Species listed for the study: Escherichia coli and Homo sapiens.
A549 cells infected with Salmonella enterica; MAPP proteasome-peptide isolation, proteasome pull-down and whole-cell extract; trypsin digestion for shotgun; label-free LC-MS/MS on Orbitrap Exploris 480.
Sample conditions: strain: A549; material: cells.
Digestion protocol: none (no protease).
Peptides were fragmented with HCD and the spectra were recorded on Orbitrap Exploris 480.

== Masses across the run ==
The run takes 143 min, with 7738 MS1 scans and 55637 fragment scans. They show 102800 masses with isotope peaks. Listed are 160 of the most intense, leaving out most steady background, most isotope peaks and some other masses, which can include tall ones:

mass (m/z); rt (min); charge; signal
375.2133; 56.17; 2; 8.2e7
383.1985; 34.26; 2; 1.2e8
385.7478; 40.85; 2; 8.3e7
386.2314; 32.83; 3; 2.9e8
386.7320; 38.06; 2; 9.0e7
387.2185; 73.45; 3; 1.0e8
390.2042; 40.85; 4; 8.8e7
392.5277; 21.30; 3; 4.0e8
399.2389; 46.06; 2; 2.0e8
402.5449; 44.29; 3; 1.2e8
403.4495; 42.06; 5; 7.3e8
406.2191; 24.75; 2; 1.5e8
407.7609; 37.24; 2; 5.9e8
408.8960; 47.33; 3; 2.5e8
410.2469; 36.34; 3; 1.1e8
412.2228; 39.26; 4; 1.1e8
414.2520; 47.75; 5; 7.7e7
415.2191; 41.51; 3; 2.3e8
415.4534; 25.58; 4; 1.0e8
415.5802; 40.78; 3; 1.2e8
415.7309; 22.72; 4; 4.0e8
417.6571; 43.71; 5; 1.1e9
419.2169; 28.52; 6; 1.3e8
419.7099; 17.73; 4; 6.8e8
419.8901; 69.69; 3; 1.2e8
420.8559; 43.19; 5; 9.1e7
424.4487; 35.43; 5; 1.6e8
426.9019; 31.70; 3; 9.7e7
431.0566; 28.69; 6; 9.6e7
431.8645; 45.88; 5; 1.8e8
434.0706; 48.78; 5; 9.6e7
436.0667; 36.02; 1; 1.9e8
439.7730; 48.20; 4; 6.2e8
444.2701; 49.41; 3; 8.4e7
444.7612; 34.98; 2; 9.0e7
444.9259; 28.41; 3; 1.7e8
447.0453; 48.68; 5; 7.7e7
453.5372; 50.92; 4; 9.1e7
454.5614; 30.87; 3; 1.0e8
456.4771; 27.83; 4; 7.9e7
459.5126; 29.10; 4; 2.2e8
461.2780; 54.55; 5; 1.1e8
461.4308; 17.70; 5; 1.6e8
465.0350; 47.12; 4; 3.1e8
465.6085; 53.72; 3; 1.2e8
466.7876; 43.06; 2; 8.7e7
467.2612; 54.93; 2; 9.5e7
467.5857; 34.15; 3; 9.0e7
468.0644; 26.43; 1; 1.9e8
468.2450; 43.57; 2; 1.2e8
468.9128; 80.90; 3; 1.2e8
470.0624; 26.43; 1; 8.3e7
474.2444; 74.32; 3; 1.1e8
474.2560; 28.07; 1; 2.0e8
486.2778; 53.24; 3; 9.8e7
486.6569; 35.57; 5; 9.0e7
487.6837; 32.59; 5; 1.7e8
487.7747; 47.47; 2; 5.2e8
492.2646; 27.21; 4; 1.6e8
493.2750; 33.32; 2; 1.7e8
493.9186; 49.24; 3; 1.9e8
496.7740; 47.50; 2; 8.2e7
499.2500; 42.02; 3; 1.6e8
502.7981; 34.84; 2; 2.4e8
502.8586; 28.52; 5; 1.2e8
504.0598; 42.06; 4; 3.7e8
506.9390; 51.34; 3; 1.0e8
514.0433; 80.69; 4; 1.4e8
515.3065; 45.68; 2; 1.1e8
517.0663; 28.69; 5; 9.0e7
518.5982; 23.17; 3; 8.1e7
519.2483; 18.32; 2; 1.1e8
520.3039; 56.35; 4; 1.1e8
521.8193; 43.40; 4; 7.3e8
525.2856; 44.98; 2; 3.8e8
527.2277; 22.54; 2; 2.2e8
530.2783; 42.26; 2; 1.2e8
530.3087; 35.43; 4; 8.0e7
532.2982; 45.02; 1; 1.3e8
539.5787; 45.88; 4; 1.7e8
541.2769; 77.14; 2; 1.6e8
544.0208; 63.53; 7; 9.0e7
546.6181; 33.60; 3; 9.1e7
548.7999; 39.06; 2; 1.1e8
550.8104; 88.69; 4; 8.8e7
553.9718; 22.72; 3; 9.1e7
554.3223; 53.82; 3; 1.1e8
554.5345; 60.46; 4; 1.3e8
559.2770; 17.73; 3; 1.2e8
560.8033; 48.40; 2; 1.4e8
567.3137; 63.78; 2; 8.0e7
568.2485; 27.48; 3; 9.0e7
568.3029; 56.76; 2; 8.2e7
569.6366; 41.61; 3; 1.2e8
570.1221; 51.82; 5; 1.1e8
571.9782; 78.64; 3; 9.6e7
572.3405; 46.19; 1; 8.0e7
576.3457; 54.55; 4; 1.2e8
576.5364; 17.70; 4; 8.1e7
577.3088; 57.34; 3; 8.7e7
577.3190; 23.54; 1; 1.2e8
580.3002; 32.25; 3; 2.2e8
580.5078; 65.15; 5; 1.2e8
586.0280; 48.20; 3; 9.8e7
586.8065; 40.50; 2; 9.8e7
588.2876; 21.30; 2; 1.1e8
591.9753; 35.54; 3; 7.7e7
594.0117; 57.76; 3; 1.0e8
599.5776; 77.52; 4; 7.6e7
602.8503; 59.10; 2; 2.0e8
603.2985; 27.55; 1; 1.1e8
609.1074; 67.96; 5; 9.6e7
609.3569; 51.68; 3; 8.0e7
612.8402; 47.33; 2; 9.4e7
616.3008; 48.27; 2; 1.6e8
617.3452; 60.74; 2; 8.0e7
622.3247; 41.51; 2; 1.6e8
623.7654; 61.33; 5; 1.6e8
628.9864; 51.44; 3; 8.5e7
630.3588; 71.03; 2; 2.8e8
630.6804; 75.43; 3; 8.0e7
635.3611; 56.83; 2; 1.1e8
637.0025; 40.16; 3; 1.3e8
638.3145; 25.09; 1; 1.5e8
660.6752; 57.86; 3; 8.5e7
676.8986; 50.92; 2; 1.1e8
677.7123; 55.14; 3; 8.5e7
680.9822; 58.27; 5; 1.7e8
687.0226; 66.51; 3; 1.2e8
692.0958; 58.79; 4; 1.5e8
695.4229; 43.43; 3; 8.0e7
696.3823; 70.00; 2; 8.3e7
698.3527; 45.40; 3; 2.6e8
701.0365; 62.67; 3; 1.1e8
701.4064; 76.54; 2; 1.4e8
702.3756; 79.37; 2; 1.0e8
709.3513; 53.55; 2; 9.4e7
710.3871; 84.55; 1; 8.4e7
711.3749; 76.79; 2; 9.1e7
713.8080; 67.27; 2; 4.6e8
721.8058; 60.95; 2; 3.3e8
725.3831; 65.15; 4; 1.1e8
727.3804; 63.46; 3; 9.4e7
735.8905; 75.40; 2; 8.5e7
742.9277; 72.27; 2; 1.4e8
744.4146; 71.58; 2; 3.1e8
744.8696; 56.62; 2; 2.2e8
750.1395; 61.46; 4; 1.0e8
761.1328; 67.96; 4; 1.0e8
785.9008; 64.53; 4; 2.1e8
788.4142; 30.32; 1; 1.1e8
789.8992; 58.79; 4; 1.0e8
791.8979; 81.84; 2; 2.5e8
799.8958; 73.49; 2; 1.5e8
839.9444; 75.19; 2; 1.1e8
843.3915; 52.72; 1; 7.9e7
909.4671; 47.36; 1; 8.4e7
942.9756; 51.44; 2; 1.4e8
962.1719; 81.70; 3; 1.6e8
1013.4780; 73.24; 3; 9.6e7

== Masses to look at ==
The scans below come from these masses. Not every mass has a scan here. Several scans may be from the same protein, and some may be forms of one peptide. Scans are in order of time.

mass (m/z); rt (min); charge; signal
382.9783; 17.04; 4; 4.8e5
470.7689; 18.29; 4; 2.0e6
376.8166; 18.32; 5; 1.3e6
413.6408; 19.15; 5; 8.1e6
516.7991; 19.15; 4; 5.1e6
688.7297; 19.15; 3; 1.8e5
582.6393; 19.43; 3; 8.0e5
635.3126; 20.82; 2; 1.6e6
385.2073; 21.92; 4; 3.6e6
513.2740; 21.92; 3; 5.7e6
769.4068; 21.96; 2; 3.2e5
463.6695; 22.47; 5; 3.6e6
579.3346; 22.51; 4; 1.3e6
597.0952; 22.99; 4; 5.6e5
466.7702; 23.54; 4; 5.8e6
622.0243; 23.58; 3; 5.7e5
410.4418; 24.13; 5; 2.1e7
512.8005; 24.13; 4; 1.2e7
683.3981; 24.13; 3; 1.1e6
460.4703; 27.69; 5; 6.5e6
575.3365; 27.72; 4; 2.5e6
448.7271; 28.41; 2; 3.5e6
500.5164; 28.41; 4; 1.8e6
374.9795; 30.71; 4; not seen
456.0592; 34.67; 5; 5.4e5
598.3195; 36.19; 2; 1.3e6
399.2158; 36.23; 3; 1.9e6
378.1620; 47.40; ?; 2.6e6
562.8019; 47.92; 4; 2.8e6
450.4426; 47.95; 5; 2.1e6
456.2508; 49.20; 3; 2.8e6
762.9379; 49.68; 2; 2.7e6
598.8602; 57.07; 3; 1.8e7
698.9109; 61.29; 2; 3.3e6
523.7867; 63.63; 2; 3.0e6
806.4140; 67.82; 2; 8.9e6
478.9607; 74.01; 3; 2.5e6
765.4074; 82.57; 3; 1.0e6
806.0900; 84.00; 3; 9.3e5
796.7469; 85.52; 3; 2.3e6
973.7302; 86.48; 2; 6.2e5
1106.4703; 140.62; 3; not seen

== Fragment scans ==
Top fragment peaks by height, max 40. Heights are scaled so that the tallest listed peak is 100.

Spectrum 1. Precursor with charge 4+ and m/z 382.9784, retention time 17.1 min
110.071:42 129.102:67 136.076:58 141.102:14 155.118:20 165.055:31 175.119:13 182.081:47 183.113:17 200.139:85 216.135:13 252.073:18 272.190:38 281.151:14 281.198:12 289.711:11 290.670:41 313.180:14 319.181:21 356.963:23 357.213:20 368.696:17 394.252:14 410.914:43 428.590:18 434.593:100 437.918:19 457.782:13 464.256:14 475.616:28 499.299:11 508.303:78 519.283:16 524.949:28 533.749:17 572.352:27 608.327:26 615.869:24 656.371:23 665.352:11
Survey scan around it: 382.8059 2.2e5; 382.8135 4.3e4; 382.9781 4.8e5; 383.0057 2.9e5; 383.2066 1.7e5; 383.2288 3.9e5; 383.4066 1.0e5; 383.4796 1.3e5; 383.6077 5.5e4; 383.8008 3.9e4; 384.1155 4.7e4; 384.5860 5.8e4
Call: NIASKTQKDVIRR (0.99)
Fragment assignments:
- y1, 175.119
- a2, 200.139
- y4(2+), 272.190
- y10(3+), 410.914
- y11(3+), 434.593
- y7(2+), 457.782
- y8-H2O(2+), 499.299
- y8(2+), 508.303
- y9(2+), 572.352
- y10(2+), 615.869

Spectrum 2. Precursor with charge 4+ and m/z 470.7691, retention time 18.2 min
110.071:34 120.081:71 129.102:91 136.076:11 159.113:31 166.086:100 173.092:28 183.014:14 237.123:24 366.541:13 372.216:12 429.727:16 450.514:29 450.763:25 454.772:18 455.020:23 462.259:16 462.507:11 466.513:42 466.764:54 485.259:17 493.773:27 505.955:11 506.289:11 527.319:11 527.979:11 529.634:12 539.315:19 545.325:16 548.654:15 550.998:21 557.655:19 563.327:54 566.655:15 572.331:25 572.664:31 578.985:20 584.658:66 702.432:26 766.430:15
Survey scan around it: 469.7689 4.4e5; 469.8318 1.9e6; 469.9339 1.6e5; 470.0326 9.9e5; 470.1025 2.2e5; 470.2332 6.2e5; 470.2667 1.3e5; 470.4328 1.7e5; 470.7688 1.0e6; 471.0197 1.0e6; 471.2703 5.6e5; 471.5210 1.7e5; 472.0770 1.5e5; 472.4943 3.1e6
Call: KHRQGKNHKM(ox)RIIAF (0.90)
Fragment assignments:
- Imm-H, 110.071
- Imm-F, 120.081
- y1, 166.086
- y2, 237.123
- b9(3+), 372.216
- precursor-CH4SO(4+), 454.772
- precursor-CH4SO(4+) 13C, 455.020
- precursor-NH3(4+), 466.513
- precursor-NH3(4+) 13C, 466.764
- b8-NH3(2+), 485.259
- b8(2+), 493.773
- internal KM(ox)RI, 545.325
- b13(3+), 548.654
- b14(3+), 572.331
- b14(3+) 13C, 572.664
- y14(3+), 584.658
- y6-CH4SO, 702.432
- y6, 766.430

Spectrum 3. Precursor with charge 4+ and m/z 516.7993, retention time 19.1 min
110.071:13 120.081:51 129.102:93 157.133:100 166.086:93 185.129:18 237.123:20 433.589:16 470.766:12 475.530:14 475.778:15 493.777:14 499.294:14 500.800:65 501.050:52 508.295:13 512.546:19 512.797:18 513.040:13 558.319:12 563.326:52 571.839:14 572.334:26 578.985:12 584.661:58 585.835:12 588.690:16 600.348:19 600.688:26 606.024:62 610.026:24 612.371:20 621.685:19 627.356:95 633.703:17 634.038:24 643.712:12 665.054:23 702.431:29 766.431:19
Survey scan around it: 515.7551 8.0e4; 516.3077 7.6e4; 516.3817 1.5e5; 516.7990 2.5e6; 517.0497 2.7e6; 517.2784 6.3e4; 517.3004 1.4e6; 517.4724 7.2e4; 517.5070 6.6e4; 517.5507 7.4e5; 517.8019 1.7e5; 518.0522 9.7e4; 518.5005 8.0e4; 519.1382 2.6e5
Compared with scan 2, the neutral mass is about 184.12 Da heavier. Shared peaks include that scan's y1, y2, y6 and y14(3+). Shifted by that mass, divided by the ion's charge: that scan's b8(2+) to 585.835 (b10(2+) here), b9(3+) to 433.589 (b11(3+) here), b13(3+) to 610.026 (b15(3+) here), b14(3+) to 633.703 (b16(3+) here).
Call: ALKHRQGKNHKM(ox)RIIAF (0.99)
Fragment assignments:
- Imm-H, 110.071
- Imm-F, 120.081
- a2, 157.133
- y1, 166.086
- b2, 185.129
- y2, 237.123
- b11(3+), 433.589
- y15(4+), 470.766
- precursor-CH4SO(4+), 500.800
- precursor-CH4SO(4+) 13C, 501.050
- b9-H2O(2+), 508.295
- precursor-NH3(4+), 512.546
- precursor-NH3(4+) 13C, 512.797
- b14(3+), 572.334
- y14(3+), 584.661
- b10(2+), 585.835
- b15(3+), 610.026
- y15(3+), 627.356
- b16(3+), 633.703
- b16(3+) 13C, 634.038
- y16(3+), 665.054
- y6-CH4SO, 702.431
- y6, 766.431

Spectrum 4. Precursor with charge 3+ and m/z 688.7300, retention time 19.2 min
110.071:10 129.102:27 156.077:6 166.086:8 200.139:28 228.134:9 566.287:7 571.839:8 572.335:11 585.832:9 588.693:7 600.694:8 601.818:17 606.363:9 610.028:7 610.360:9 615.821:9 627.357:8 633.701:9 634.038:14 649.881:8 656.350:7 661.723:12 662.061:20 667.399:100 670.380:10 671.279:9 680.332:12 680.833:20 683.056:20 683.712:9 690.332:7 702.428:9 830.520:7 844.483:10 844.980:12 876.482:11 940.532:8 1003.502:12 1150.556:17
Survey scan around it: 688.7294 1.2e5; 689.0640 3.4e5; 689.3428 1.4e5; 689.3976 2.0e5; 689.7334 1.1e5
The same neutral mass as scan 3, in a different charge state and at about the same time. The peaks in common include that scan's b10(2+), y1 and y15(3+).
Call: ALKHRQGKNHKM(ox)RIIAF (0.90)
Fragment assignments:
- Imm-H, 110.071
- y1, 166.086
- b10(2+), 585.832
- y15(3+), 627.357
- b11(2+), 649.881
- precursor-CH4SO(3+), 667.399
- precursor-NH3(3+), 683.056
- y6-CH4SO, 702.428
- y7-CH4SO, 830.520
- y14-CH4SO(2+), 844.483
- y14-CH4SO(2+) 13C, 844.980
- y14(2+), 876.482
- y15(2+), 940.532

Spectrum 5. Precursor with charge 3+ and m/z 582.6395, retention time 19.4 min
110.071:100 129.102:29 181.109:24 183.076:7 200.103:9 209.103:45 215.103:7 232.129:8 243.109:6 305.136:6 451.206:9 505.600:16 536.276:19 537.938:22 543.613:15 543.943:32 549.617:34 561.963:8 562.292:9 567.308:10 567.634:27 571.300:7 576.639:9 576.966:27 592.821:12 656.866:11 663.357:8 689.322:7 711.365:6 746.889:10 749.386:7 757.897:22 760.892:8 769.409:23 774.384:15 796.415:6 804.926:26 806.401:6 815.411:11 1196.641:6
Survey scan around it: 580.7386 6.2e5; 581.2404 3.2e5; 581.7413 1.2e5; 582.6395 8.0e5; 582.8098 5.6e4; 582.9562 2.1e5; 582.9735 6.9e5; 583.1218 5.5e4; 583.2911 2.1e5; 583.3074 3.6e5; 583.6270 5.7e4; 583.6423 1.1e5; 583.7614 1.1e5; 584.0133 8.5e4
Call: HANQVIHRDIKSDNV (0.99)
Fragment assignments:
- Imm-H, 110.071
- a2, 181.109
- b2, 209.103
- y2-NH3, 215.103
- y2, 232.129
- internal NQ, 243.109
- b3-H2O, 305.136
- b4, 451.206
- b9(2+), 536.276
- precursor-H2O(3+), 576.639
- precursor-NH3(3+), 576.966
- b10(2+), 592.821
- b11(2+), 656.866
- b6, 663.357
- b13-NH3(2+), 749.386
- b13(2+), 757.897
- y13-NH3(2+), 760.892
- y13(2+), 769.409
- y14-NH3(2+), 796.415
- y14(2+), 804.926
- b14-NH3(2+), 806.401
- y10, 1196.641

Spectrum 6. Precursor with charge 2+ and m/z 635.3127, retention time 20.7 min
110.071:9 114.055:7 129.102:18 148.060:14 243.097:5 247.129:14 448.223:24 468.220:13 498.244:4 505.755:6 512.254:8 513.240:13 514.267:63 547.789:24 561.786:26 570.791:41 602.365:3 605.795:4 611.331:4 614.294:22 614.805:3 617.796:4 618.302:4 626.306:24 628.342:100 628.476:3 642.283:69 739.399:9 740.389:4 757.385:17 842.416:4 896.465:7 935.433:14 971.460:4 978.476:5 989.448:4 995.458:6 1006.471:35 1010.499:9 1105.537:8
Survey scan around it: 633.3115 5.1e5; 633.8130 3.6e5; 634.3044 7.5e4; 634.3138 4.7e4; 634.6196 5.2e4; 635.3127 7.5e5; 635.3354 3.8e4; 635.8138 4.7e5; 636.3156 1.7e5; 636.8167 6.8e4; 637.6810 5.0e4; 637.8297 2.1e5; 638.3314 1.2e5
Call: (ac)-AENREPRGAVE (0.99)
Fragment assignments:
- b1, 114.055
- y1, 148.060
- b2, 243.097
- y2, 247.129
- b7(2+), 448.223
- b8-NH3(2+), 468.220
- y9-NH3(2+), 505.755
- b9(2+), 512.254
- b4, 513.240
- y9(2+), 514.267
- b10(2+), 561.786
- precursor-H2O(2+), 626.306
- y6, 628.342
- b5, 642.283
- y7, 757.385
- y8-NH3, 896.465
- b8-NH3, 935.433
- b9-NH3, 1006.471
- y9-NH3, 1010.499
- b10-NH3, 1105.537

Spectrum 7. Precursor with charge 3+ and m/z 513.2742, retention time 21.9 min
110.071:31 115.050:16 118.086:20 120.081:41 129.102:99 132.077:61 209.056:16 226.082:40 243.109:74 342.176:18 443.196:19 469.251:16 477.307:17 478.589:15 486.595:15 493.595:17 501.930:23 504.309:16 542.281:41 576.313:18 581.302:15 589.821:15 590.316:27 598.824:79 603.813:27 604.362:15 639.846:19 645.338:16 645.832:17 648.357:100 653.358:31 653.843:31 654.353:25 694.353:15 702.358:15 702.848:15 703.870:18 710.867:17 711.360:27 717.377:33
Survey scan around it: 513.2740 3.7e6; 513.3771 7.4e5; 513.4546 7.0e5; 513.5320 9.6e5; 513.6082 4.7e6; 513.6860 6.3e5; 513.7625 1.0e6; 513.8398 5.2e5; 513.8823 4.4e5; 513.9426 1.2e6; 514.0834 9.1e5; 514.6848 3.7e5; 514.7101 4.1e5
Call: NQVIHRDIKSDNV (0.90)
Fragment assignments:
- Imm-H, 110.071
- y1, 118.086
- b2-NH3, 226.082
- b2, 243.109
- b3, 342.176
- y9(2+), 542.281
- y10-H2O(2+), 589.821
- y10(2+), 598.824
- y11-NH3(2+), 639.846
- b11-NH3(2+), 645.338
- y11(2+), 648.357
- b11(2+), 653.843
- b12-NH3(2+), 702.358
- y12-NH3(2+), 703.870
- b12(2+), 710.867

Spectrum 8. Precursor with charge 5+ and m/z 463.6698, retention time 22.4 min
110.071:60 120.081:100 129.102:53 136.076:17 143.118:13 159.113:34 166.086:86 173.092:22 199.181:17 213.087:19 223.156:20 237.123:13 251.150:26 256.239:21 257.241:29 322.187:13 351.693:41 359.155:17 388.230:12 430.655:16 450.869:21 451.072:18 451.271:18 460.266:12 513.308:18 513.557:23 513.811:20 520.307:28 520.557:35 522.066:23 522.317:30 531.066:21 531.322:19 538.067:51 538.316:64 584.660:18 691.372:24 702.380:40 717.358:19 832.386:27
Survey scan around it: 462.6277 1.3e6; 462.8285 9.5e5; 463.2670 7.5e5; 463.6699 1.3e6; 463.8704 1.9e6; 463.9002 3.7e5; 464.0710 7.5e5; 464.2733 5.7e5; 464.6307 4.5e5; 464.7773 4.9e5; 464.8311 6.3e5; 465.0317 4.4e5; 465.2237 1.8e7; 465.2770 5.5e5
Against scan 3, this peptide measures about 250.14 Da heavier. Recurring here: scan 3's y1, y2 and y14(3+).
Call: HLALKHRQGKNHKM(ox)RIIAF (0.90)
Fragment assignments:
- Imm-H, 110.071
- Imm-F, 120.081
- y1, 166.086
- a2, 223.156
- y2, 237.123
- b2, 251.150
- b3, 322.187
- precursor-CH4SO(5+), 450.869
- precursor-CH4SO(5+) 13C, 451.072
- precursor-CH4SO(5+) 13C2, 451.271
- precursor-NH3(5+), 460.266
- y14(3+), 584.660

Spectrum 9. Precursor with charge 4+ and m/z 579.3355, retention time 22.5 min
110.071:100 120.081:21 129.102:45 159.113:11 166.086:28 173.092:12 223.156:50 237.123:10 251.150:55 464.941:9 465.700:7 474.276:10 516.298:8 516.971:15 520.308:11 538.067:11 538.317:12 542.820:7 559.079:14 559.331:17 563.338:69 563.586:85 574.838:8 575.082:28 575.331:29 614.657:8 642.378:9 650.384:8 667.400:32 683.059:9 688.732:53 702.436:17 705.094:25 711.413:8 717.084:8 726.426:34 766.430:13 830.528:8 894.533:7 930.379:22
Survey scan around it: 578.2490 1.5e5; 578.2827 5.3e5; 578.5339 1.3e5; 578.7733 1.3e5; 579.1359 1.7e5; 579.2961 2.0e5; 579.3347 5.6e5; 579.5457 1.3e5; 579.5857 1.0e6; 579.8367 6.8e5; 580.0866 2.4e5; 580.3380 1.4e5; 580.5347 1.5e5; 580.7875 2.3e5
Same neutral mass as scan 8, in a different charge state and at about the same time. The peaks in common include that scan's b2, y1 and y2.
Call: HLALKHRQGKNHKM(ox)RIIAF (0.90)
Fragment assignments:
- Imm-H, 110.071
- Imm-F, 120.081
- y1, 166.086
- a2, 223.156
- y2, 237.123
- b2, 251.150
- b12(3+), 474.276
- y8(2+), 516.298
- b13(3+), 516.971
- precursor-CH4SO(4+), 563.338
- precursor-CH4SO(4+) 13C, 563.586
- precursor-H2O(4+), 574.838
- precursor-NH3(4+), 575.082
- precursor-NH3(4+) 13C, 575.331
- b11(2+), 642.378
- y17(3+), 688.732
- y6-CH4SO, 702.436
- b18(3+), 717.084
- y18(3+), 726.426
- y6, 766.430
- y7-CH4SO, 830.528
- y7, 894.533

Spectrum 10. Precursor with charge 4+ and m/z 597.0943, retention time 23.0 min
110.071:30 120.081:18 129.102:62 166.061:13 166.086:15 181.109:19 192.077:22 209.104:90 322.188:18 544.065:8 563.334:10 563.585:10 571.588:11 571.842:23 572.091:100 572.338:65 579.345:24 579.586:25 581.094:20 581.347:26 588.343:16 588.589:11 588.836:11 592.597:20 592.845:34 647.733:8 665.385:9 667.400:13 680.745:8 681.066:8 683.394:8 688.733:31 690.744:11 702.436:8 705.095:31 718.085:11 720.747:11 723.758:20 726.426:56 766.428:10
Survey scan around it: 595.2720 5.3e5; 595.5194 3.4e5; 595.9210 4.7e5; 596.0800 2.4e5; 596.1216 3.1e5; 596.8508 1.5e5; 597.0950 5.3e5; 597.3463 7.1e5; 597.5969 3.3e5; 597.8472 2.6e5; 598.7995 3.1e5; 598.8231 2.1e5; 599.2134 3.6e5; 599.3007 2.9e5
Relative to scan 9, the neutral mass is about 71.04 Da heavier. The peaks in common include scan 9's y1, y6, y17(3+) and y18(3+). Shifted by that mass: scan 9's b2 to 322.188 (b3 here).
Call: AHLALKHRQGKNHKM(ox)RIIAF (0.60)
Fragment assignments:
- Imm-H, 110.071
- Imm-F, 120.081
- y1, 166.086
- a2, 181.109
- b2, 209.104
- b3, 322.188
- precursor-CH4SO(4+), 581.094
- precursor-CH4SO(4+) 13C, 581.347
- precursor-H2O(4+), 592.597
- precursor-NH3(4+), 592.845
- y17(3+), 688.733
- y18(3+), 726.426
- y6, 766.428

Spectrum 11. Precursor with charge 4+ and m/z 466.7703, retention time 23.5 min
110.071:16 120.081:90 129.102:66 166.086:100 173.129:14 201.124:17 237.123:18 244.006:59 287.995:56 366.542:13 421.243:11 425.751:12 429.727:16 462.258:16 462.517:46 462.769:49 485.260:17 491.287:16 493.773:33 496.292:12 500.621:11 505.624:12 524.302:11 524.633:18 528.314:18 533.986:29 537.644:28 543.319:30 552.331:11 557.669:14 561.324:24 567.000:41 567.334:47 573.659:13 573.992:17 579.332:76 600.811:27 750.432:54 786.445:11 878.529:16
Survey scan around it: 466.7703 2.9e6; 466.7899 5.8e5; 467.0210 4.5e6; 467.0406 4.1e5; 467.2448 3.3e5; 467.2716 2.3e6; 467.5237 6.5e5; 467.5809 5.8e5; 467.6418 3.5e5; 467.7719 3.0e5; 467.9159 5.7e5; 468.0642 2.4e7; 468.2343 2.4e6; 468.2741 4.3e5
Relative to scan 2, the neutral mass is about 16.00 Da lighter. Shared peaks include scan 2's b8(2+), y1 and y2. Shifted by that mass, divided by the ion's charge: that scan's b13(3+) to 543.319, b14(3+) to 567.000, y6 to 750.432, y14(3+) to 579.332.
Call: KHRQGKNHKMRIIAF (0.90)
Fragment assignments:
- Imm-H, 110.071
- Imm-F, 120.081
- y1, 166.086
- y2, 237.123
- precursor-NH3(4+), 462.517
- precursor-NH3(4+) 13C, 462.769
- b8-NH3(2+), 485.260
- b8(2+), 493.773
- b12(3+), 505.624
- b13(3+), 543.319
- b14(3+), 567.000
- b14(3+) 13C, 567.334
- y14(3+), 579.332
- y6, 750.432
- y7, 878.529

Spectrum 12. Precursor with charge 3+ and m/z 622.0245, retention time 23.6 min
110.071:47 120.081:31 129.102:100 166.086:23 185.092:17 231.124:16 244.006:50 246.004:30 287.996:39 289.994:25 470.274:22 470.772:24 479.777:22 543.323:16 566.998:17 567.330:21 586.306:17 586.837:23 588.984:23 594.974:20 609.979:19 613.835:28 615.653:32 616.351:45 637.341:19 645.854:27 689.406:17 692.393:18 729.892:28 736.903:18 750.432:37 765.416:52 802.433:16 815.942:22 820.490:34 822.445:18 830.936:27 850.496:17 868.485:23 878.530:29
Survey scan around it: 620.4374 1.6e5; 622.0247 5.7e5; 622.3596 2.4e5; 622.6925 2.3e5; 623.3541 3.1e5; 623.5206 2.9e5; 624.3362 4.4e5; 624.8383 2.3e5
Same neutral mass as scan 11, at another charge and at about the same time. Shared peaks include scan 11's y1, y6 and y7.
Call: KHRQGKNHKMRIIAF (0.90)
Fragment assignments:
- Imm-H, 110.071
- Imm-F, 120.081
- y1, 166.086
- precursor-NH3(3+), 616.351
- b11-H2O(2+), 692.393
- y6, 750.432
- y14(2+), 868.485
- y7, 878.530

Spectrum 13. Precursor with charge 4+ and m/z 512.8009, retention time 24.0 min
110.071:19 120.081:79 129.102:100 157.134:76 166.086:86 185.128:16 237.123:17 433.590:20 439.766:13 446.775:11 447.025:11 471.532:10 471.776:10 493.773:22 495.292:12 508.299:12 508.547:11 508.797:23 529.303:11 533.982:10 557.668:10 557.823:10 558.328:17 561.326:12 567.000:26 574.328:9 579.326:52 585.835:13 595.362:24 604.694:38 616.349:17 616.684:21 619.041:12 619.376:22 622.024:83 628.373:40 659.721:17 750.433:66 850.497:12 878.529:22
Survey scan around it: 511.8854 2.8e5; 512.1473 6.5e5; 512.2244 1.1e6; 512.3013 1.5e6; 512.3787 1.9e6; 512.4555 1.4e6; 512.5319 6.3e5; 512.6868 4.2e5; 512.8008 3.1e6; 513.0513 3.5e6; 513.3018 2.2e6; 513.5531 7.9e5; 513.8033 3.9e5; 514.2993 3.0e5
Relative to scan 3, the neutral mass is about 15.99 Da lighter. The peaks in common include scan 3's b2, b10(2+), b11(3+), y1 and y2. Moved by the same mass, divided by the ion's charge: scan 3's b14(3+) to 567.000, b15(3+) to 604.694, b16(3+) to 628.373, y6 to 750.433, y14(3+) to 579.326.
Call: ALKHRQGKNHKMRIIAF (0.99)
Fragment assignments:
- Imm-H, 110.071
- Imm-F, 120.081
- a2, 157.134
- y1, 166.086
- b2, 185.128
- y2, 237.123
- b11(3+), 433.590
- y7(2+), 439.766
- y8(2+), 508.299
- precursor-NH3(4+), 508.547
- precursor-NH3(4+) 13C, 508.797
- b13(3+), 529.303
- b14(3+), 567.000
- y14(3+), 579.326
- b10(2+), 585.835
- b15(3+), 604.694
- y15(3+), 622.024
- b16(3+), 628.373
- y16(3+), 659.721
- y6, 750.433
- y7, 878.529

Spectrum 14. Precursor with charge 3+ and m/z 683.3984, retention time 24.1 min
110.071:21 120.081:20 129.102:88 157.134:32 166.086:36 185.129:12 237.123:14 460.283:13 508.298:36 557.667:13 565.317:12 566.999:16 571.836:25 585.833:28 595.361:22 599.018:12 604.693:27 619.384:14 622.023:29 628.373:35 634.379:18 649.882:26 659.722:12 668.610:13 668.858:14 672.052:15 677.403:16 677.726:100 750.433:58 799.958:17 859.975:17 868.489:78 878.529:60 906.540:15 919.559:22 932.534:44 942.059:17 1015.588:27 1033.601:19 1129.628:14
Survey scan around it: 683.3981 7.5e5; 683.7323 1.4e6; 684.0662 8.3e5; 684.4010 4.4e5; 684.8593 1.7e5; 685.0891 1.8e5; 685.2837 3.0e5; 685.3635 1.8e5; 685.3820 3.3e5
The same neutral mass as scan 13, in a different charge state and at about the same time. The peaks in common include scan 13's b10(2+), y1, y2, y6, y7, y8(2+), y15(3+) and y16(3+).
Call: ALKHRQGKNHKMRIIAF (0.99)
Fragment assignments:
- Imm-H, 110.071
- Imm-F, 120.081
- a2, 157.134
- y1, 166.086
- b2, 185.129
- y2, 237.123
- b8(2+), 460.283
- y8(2+), 508.298
- y9(2+), 565.317
- b10(2+), 585.833
- y15(3+), 622.023
- b11(2+), 649.882
- y16(3+), 659.722
- precursor-NH3(3+), 677.726
- y6, 750.433
- y13(2+), 799.958
- y14-NH3(2+), 859.975
- y14(2+), 868.489
- y7, 878.529
- b15(2+), 906.540
- b8, 919.559
- y15(2+), 932.534
- b16(2+), 942.059
- y8, 1015.588
- b9, 1033.601
- y9, 1129.628

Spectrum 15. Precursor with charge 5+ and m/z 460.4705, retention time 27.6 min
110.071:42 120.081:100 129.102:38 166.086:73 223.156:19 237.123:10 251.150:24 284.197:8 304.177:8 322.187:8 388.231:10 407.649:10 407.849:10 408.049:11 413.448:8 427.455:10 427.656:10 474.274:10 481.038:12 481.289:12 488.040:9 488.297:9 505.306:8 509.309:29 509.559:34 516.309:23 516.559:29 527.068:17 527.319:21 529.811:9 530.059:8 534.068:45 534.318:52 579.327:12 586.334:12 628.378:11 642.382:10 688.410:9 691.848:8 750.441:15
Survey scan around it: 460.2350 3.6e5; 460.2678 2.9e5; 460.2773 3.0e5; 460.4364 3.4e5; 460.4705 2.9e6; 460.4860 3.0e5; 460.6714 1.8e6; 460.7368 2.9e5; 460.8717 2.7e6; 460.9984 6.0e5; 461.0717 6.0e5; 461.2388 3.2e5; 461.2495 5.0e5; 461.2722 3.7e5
Compared with scan 8, the neutral mass is about 16.00 Da lighter. The peaks in common include that scan's b2, b3, y1 and y2. Shifted by that mass, divided by the ion's charge: that scan's y14(3+) to 579.327.
Call: HLALKHRQGKNHKMRIIAF (0.90)
Fragment assignments:
- Imm-H, 110.071
- Imm-F, 120.081
- y1, 166.086
- a2, 223.156
- y2, 237.123
- b2, 251.150
- b3-H2O, 304.177
- b3, 322.187
- b12(3+), 474.274
- y14(3+), 579.327
- b11(2+), 642.382
- y6, 750.441

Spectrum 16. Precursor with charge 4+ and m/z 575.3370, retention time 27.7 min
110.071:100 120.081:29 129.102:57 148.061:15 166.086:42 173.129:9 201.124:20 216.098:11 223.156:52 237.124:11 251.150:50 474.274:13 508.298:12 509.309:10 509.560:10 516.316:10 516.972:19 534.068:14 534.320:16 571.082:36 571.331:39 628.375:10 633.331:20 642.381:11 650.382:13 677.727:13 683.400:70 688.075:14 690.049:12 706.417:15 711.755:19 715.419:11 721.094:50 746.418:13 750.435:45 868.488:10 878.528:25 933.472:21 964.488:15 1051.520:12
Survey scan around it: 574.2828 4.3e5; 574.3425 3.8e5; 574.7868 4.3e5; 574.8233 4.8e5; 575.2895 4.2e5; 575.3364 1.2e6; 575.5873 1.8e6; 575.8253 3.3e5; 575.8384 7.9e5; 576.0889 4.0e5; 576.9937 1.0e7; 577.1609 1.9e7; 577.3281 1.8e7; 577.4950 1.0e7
The same neutral mass as scan 15, at another charge and at about the same time. The peaks in common include scan 15's b2, b11(2+), b12(3+), y1, y2 and y6.
Call: HLALKHRQGKNHKMRIIAF (0.99)
Fragment assignments:
- Imm-H, 110.071
- Imm-F, 120.081
- y1, 166.086
- a2, 223.156
- y2, 237.124
- b2, 251.150
- b12(3+), 474.274
- y8(2+), 508.298
- b13(3+), 516.972
- precursor-NH3(4+), 571.082
- precursor-NH3(4+) 13C, 571.331
- b11(2+), 642.381
- b16(3+), 650.382
- y17(3+), 683.400
- b17(3+), 688.075
- b18(3+), 711.755
- y18(3+), 721.094
- y6, 750.435
- y14(2+), 868.488
- y7, 878.528

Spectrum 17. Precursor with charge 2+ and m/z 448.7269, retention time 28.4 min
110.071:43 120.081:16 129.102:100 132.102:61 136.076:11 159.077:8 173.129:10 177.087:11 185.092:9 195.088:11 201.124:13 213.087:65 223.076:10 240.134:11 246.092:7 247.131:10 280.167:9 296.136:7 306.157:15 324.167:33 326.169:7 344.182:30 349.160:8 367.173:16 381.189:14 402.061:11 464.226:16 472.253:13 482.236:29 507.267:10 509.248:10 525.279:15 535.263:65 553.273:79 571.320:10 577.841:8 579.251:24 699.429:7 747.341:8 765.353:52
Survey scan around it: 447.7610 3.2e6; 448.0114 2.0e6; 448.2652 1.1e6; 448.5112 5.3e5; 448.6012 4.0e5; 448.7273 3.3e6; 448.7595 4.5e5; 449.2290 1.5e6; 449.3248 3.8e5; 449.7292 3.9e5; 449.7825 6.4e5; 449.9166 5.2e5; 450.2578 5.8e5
Call: SVHGTAPDI (0.99)
Fragment assignments:
- Imm-H, 110.071
- y1, 132.102
- internal GT, 159.077
- internal PD-CO, 185.092
- internal HG, 195.088
- internal PD, 213.087
- y2, 247.131
- internal HGT, 296.136
- b3-H2O, 306.157
- b3, 324.167
- y3-H2O, 326.169
- y3, 344.182
- internal HGTA, 367.173
- b4, 381.189
- b5-H2O, 464.226
- b5, 482.236
- a6, 525.279
- b6-H2O, 535.263
- b6, 553.273
- b8-H2O, 747.341
- b8, 765.353

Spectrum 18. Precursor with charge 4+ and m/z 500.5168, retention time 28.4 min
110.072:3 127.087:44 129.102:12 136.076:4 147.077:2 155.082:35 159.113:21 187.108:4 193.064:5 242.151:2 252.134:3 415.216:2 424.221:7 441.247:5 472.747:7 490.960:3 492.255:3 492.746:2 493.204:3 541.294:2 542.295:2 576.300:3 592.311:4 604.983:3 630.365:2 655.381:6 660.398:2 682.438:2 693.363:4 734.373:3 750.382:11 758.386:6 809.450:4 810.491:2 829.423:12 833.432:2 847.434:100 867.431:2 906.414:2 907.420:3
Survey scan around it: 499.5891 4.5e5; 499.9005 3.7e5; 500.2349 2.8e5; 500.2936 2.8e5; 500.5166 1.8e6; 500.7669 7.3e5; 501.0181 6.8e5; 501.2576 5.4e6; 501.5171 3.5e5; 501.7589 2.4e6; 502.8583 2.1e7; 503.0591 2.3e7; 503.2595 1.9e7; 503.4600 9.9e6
Call: SVSSGGQHTVLLVKDKEQS (0.60)
Fragment assignments:
- Imm-H, 110.072
- a2, 159.113
- b2, 187.108
- y17(3+), 604.983
- y11(2+), 630.365
- y6, 734.373
- y7, 833.432

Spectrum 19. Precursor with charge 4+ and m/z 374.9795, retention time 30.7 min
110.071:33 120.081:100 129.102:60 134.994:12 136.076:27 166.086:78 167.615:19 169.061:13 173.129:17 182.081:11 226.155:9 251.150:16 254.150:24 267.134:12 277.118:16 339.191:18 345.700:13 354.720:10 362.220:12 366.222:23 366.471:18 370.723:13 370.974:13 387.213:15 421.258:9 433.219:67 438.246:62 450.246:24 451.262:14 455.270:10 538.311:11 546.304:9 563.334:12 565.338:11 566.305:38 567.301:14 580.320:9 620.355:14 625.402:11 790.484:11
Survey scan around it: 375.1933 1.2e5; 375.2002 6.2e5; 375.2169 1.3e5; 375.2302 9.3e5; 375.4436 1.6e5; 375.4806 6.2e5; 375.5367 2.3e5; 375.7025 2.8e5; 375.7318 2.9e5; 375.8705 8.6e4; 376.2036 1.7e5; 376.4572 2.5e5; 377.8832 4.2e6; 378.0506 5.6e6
Call: KLHTVQPKGKITF (0.90)
Fragment assignments:
- Imm-H, 110.071
- Imm-F, 120.081
- y1, 166.086
- y2, 267.134
- b6-NH3(2+), 345.700
- b3-NH3, 362.220
- precursor-NH3(4+), 370.723
- precursor-NH3(4+) 13C, 370.974
- y8-NH3(2+), 451.262
- y5, 565.338
- internal PKGKIT, 625.402
- y7, 790.484

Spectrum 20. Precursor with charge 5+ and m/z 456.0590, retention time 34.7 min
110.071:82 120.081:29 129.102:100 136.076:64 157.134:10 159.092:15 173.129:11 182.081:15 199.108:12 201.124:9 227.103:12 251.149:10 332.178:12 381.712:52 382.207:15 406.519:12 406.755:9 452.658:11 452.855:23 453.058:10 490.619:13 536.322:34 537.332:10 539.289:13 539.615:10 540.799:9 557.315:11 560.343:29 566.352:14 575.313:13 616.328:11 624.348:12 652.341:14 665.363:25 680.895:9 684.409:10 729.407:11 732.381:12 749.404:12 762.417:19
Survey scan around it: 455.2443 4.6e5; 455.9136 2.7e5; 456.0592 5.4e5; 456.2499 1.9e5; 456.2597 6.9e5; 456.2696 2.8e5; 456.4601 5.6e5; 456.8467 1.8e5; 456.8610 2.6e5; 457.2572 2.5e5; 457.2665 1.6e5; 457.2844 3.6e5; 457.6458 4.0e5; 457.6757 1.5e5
Call: KKYKLSEIHHLHPEYVRV (0.90)
Fragment assignments:
- Imm-H, 110.071
- b2(2+), 129.102
- Imm-Y, 136.076
- internal LS-CO, 173.129
- internal PE-CO, 199.108
- internal LS, 201.124
- internal PE, 227.103
- internal IH, 251.149
- y6(2+), 381.712
- precursor-NH3(5+), 452.658
- precursor-NH3(5+) 13C, 452.855
- precursor-NH3(5+) 13C2, 453.058
- y4, 536.322
- y13(3+), 539.289
- y9(2+), 575.313
- b10-NH3(2+), 624.348
- y5, 665.363
- b11-NH3(2+), 680.895
- y6, 762.417

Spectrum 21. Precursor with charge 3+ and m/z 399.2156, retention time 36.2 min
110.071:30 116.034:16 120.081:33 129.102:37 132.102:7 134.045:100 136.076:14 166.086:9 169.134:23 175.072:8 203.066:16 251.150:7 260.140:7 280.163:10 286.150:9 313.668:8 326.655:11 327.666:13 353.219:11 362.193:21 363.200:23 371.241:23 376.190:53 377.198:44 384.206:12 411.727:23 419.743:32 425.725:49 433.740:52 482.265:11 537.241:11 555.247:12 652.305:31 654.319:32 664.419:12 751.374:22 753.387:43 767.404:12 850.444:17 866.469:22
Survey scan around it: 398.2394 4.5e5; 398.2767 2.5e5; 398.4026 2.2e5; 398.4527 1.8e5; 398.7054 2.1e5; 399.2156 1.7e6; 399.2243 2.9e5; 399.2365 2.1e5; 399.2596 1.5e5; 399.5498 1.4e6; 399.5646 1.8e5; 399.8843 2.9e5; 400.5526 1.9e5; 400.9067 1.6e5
Call: SDSKHVVLPVD (0.98)
Fragment assignments:
- Imm-H, 110.071
- y1-H2O, 116.034
- y1, 134.045
- a2, 175.072
- b2, 203.066
- b6(2+), 327.666
- b7(2+), 377.198
- b8(2+), 433.740
- b9(2+), 482.265
- b5-H2O, 537.241
- b5, 555.247
- b6, 654.319
- b7, 753.387
- b8, 866.469

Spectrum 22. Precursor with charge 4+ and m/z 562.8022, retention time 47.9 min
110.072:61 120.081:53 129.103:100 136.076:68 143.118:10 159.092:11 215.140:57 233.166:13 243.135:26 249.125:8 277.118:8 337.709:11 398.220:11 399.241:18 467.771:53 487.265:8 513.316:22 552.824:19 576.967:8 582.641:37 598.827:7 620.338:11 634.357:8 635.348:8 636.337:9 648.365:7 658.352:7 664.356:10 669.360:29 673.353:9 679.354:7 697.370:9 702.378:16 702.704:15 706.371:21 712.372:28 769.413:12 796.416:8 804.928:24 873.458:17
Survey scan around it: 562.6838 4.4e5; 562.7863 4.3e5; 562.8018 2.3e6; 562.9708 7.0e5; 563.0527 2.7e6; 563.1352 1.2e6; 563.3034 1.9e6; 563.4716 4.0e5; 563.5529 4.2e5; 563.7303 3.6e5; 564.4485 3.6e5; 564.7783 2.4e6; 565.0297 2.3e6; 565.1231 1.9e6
Call: LEFLHANQVIHRDIKSDNV (0.90)
Fragment assignments:
- Imm-H, 110.072
- Imm-F, 120.081
- a2, 215.140
- b2, 243.135
- internal EF-CO, 249.125
- internal EF, 277.118
- internal FLH, 398.220
- internal RDIK, 513.316
- y15(3+), 582.641
- y10(2+), 598.827
- y16(3+), 620.338
- y11(2+), 648.365
- y17(3+), 669.360
- y18(3+), 712.372
- y13(2+), 769.413
- y14-NH3(2+), 796.416
- y14(2+), 804.928
- y15(2+), 873.458

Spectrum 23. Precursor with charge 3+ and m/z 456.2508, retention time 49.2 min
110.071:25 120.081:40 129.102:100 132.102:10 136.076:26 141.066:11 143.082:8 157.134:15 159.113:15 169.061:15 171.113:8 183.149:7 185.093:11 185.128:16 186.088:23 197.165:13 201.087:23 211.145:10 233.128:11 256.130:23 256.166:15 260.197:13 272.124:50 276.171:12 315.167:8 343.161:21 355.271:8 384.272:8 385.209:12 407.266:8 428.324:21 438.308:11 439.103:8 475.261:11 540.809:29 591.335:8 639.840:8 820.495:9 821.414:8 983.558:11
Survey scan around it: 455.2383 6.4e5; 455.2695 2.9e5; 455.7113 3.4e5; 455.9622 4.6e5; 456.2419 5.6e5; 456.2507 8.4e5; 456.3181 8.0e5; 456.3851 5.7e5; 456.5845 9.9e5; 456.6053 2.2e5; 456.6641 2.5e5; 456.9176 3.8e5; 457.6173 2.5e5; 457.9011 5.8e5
Call: ANTPYEKGVFKL (0.99)
Fragment assignments:
- Imm-F, 120.081
- y1, 132.102
- Imm-Y, 136.076
- b2-NH3, 169.061
- b2, 186.088
- y2, 260.197
- internal EKG, 315.167
- y3, 407.266
- y9(2+), 540.809
- y10(2+), 591.335
- y11-NH3(2+), 639.840
- y7, 820.495
- y8, 983.558

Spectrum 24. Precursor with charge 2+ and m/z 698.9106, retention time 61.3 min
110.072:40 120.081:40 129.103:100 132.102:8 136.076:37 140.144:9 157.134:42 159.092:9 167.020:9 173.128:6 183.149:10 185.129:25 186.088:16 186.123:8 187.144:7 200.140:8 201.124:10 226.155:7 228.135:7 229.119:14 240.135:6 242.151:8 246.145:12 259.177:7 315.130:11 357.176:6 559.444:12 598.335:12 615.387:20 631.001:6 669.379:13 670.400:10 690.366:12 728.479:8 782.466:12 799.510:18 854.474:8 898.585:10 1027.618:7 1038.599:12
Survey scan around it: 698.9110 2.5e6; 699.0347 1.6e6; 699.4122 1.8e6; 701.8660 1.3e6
Call: ALGQEVAIKQINL (0.99)
Fragment assignments:
- y1, 132.102
- a2, 157.134
- b2, 185.129
- y2-H2O, 228.135
- y2-NH3, 229.119
- b3, 242.151
- y2, 246.145
- internal GQE, 315.130
- internal QEV, 357.176
- y11-NH3(2+), 598.335
- y5, 615.387
- y7, 799.510
- y8, 898.585
- y9, 1027.618
- b10, 1038.599

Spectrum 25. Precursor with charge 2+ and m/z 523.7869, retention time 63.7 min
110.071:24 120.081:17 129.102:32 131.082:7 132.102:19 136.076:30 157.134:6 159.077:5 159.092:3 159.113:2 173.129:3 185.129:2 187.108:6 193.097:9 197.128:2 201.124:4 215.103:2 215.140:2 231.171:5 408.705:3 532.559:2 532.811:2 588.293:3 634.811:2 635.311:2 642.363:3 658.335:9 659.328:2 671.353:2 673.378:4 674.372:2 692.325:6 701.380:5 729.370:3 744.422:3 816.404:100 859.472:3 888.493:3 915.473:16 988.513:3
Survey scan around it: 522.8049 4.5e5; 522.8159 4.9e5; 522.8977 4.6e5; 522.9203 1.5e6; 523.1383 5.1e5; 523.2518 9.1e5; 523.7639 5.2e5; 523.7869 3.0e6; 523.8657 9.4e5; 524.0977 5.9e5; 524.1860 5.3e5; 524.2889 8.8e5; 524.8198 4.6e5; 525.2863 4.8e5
Call: SAGRICLDVL (0.99)
Fragment assignments:
- a2, 131.082
- y1, 132.102
- b2, 159.077
- internal DV-CO, 187.108
- internal DV, 215.103
- y2, 231.171
- b8(2+), 408.705
- b6, 588.293
- a7, 673.378
- b7, 701.380
- b8, 816.404
- y8, 888.493
- b9, 915.473

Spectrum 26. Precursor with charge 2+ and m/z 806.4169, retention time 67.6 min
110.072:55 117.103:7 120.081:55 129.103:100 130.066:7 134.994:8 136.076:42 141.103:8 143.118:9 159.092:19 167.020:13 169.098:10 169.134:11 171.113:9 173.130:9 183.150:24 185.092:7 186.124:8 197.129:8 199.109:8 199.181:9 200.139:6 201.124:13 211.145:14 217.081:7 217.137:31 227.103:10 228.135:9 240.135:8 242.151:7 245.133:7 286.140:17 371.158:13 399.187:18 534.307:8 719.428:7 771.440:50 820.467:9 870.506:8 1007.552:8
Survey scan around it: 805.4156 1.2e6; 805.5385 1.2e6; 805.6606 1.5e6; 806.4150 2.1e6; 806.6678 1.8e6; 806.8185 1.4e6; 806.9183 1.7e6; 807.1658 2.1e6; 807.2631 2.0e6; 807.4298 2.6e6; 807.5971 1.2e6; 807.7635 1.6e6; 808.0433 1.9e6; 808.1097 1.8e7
Call: unidentified

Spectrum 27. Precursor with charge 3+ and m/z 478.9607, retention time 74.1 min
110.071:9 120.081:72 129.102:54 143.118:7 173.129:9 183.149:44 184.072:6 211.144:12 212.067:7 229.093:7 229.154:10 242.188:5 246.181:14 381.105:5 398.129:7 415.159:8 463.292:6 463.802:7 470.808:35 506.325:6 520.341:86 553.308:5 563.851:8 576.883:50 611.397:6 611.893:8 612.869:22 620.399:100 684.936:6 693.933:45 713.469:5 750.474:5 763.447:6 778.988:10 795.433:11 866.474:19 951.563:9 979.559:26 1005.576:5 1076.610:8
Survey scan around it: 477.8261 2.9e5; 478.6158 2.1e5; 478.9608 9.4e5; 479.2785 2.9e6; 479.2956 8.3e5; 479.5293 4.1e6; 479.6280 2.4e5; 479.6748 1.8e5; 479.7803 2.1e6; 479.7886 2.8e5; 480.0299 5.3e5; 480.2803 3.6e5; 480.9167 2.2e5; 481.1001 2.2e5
Call: PLPRLADLEALKV (0.90)
Fragment assignments:
- a2, 183.149
- b2, 211.144
- y2-NH3, 229.154
- y2, 246.181
- y11(2+), 612.869
- b7, 763.447
- b9, 1005.576
- b10, 1076.610

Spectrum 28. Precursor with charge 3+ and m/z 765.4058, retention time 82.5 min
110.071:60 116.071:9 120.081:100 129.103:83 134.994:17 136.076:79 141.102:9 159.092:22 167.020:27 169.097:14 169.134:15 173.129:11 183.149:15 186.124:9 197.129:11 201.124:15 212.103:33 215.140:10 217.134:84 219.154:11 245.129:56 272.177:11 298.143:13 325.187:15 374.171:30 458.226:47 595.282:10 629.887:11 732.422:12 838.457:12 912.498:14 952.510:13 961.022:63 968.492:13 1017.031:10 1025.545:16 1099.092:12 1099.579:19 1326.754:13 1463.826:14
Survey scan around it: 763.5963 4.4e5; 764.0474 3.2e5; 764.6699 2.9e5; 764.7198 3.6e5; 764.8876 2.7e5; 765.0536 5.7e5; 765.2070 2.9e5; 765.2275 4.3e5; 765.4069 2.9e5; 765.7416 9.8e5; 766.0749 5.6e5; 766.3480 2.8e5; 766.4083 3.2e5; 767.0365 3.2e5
Call: PFEPPQIRFLTPIYHPNID (0.90)
Fragment assignments:
- Imm-H, 110.071
- Imm-F, 120.081
- Imm-Y, 136.076
- internal LT-H2O, 197.129
- internal PN, 212.103
- internal LT, 215.140
- a2, 217.134
- b2, 245.129
- y5(2+), 298.143
- internal PNI, 325.187
- b3, 374.171
- y4, 458.226
- y5, 595.282
- y15(2+), 912.498
- y16-NH3(2+), 952.510
- y16(2+), 961.022
- y8, 968.492
- y17-NH3(2+), 1017.031
- y17(2+), 1025.545
- y18(2+), 1099.092

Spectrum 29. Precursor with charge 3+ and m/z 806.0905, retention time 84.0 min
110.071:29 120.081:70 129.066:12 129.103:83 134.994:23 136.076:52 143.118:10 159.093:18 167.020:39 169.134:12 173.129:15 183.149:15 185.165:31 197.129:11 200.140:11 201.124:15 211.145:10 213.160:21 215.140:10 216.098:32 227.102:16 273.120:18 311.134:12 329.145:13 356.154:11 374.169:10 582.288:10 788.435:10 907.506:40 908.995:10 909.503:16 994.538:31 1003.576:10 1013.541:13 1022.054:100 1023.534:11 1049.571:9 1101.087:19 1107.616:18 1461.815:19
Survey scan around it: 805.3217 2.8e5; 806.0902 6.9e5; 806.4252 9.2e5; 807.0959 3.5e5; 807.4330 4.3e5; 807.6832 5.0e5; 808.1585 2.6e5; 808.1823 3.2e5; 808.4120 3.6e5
Call: TNGTPELQNPEKLSPIFRDFL (0.90)
Fragment assignments:
- Imm-F, 120.081
- internal LS-CO, 173.129
- internal PI-CO, 183.149
- internal LS, 201.124
- internal PI, 211.145
- b2, 216.098
- internal PE, 227.102
- b3, 273.120
- b4-H2O, 356.154
- b4, 374.169
- internal PELQN, 582.288
- y13(2+), 788.435
- y7, 907.506
- y8, 994.538
- y17-NH3(2+), 1013.541
- y17(2+), 1022.054
- y19(2+), 1101.087
- y9, 1107.616
- y12, 1461.815

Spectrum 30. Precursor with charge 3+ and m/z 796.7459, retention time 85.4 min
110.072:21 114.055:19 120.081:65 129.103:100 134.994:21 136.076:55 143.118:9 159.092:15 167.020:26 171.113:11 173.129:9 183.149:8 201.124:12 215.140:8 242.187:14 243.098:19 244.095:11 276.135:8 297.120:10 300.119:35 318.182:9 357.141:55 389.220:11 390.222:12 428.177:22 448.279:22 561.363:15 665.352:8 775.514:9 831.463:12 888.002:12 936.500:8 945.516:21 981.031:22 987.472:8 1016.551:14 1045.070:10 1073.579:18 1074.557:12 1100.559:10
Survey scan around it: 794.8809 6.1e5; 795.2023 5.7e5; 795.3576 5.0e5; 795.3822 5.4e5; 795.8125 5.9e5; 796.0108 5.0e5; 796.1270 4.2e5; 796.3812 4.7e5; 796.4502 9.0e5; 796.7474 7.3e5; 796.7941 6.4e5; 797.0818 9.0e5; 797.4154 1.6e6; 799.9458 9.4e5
Call: (ac)-AEGGAADLDTQRSDIATLLKTSL (0.90)
Fragment assignments:
- b1, 114.055
- y2-H2O, 201.124
- internal TL, 215.140
- internal LK, 242.187
- b2, 243.098
- internal EGG, 244.095
- b3, 300.119
- b4, 357.141
- b5, 428.177
- y4, 448.279
- y5, 561.363
- y15(2+), 831.463
- y16(2+), 888.002
- y17-H2O(2+), 936.500
- y17(2+), 945.516
- y18(2+), 981.031
- y19(2+), 1016.551
- y20(2+), 1045.070
- y21(2+), 1073.579

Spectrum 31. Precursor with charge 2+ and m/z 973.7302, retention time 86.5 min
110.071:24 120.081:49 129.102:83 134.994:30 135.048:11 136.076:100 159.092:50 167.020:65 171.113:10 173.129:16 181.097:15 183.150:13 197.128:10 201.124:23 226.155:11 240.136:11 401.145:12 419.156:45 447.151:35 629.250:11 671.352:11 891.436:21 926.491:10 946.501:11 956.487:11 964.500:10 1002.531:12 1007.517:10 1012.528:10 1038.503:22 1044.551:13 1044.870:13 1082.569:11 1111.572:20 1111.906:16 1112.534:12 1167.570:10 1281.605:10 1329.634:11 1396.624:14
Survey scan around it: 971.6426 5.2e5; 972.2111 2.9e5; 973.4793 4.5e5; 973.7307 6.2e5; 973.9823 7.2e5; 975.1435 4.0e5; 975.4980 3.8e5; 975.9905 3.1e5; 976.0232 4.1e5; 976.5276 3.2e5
Call: not identified

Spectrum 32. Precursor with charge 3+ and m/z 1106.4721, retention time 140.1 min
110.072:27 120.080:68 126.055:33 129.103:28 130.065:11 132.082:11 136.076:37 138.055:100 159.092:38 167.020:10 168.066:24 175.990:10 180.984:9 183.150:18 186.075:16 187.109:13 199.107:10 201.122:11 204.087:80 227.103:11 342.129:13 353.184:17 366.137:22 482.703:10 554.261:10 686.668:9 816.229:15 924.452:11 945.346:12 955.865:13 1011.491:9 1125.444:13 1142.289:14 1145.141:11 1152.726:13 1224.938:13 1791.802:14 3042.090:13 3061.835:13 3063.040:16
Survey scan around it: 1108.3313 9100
Call: no reliable match

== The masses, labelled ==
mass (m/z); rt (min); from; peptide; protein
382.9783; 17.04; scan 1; NIASKTQKDVIRR; ZC3HAV1
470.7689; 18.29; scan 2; KHRQGKNHKM(ox)RIIAF; PSMD4
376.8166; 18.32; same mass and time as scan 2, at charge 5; KHRQGKNHKM(ox)RIIAF; PSMD4
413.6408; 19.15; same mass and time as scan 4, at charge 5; ALKHRQGKNHKM(ox)RIIAF; PSMD4
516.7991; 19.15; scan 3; ALKHRQGKNHKM(ox)RIIAF; PSMD4
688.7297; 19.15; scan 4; ALKHRQGKNHKM(ox)RIIAF; PSMD4
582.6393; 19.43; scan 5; HANQVIHRDIKSDNV; PAK2
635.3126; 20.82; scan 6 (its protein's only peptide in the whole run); (ac)-AENREPRGAVE; POP7 (rests on one peptide)
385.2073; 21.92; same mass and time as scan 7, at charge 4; NQVIHRDIKSDNV; PAK2
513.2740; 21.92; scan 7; NQVIHRDIKSDNV; PAK2
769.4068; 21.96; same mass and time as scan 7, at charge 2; NQVIHRDIKSDNV; PAK2
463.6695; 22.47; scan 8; HLALKHRQGKNHKM(ox)RIIAF; PSMD4
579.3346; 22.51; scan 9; HLALKHRQGKNHKM(ox)RIIAF; PSMD4
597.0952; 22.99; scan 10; AHLALKHRQGKNHKM(ox)RIIAF (uncertain); PSMD4, if the peptide is right
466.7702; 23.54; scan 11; KHRQGKNHKMRIIAF; PSMD4
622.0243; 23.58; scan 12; KHRQGKNHKMRIIAF; PSMD4
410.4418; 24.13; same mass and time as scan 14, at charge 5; ALKHRQGKNHKMRIIAF; PSMD4
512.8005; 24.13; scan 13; ALKHRQGKNHKMRIIAF; PSMD4
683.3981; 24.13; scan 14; ALKHRQGKNHKMRIIAF; PSMD4
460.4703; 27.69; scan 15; HLALKHRQGKNHKMRIIAF; PSMD4
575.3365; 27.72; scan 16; HLALKHRQGKNHKMRIIAF; PSMD4
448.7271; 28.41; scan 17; SVHGTAPDI; IDH3A
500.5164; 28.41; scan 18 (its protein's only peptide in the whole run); SVSSGGQHTVLLVKDKEQS (uncertain); RCC1, if the peptide is right (rests on one peptide)
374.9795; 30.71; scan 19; KLHTVQPKGKITF; PSMD4 (or a close relative)
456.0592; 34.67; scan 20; KKYKLSEIHHLHPEYVRV; ZC3HAV1
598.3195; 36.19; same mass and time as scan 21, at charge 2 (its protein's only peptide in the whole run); SDSKHVVLPVD; RBBP5 (rests on one peptide)
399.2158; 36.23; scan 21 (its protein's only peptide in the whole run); SDSKHVVLPVD; RBBP5 (rests on one peptide)
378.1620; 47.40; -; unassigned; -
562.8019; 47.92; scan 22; LEFLHANQVIHRDIKSDNV; PAK2
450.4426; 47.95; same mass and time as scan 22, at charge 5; LEFLHANQVIHRDIKSDNV; PAK2
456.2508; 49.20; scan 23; ANTPYEKGVFKL; UBE2T
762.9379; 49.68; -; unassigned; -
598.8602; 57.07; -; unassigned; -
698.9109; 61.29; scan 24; ALGQEVAIKQINL; PAK2
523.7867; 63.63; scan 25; SAGRICLDVL; UBE2T
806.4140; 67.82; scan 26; unassigned; -
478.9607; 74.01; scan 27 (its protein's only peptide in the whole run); PLPRLADLEALKV; RNASEH2A (rests on one peptide)
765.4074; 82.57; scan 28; PFEPPQIRFLTPIYHPNID; UBE2T
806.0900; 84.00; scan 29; TNGTPELQNPEKLSPIFRDFL; PAK2
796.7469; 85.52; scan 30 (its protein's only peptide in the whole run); (ac)-AEGGAADLDTQRSDIATLLKTSL; USP15 (rests on one peptide)
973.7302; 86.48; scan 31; unassigned; -
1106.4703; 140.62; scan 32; unassigned; -

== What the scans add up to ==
- Scans 1 and 20: 2 peptides of Zinc finger CCCH-type antiviral protein 1 (ZC3HAV1, Q7Z2W4). These scans cover residues 670-682 and 726-743 of its 902 residues.
- Scans 2, 3, 4, 8, 9, 11, 12, 13, 14, 15, 16 and 19: 4 peptides of 26S proteasome non-ATPase regulatory subunit 4 (PSMD4, P55036). These scans cover residues 74-86 and 94-112 of its 377 residues. 1 of the peptides could also come from a close relative. Scan 10 may belong here too.
- Scans 5, 7, 22, 24 and 29: 5 peptides of Serine/threonine-protein kinase PAK 2 (PAK2, Q13177). These scans cover residues 270-282, 356-374 and 457-477 of its 524 residues.
- Scans 23, 25 and 28: 3 peptides of Ubiquitin-conjugating enzyme E2 T (UBE2T, Q9NPD8). These scans cover residues 42-53 and 62-90 of its 197 residues.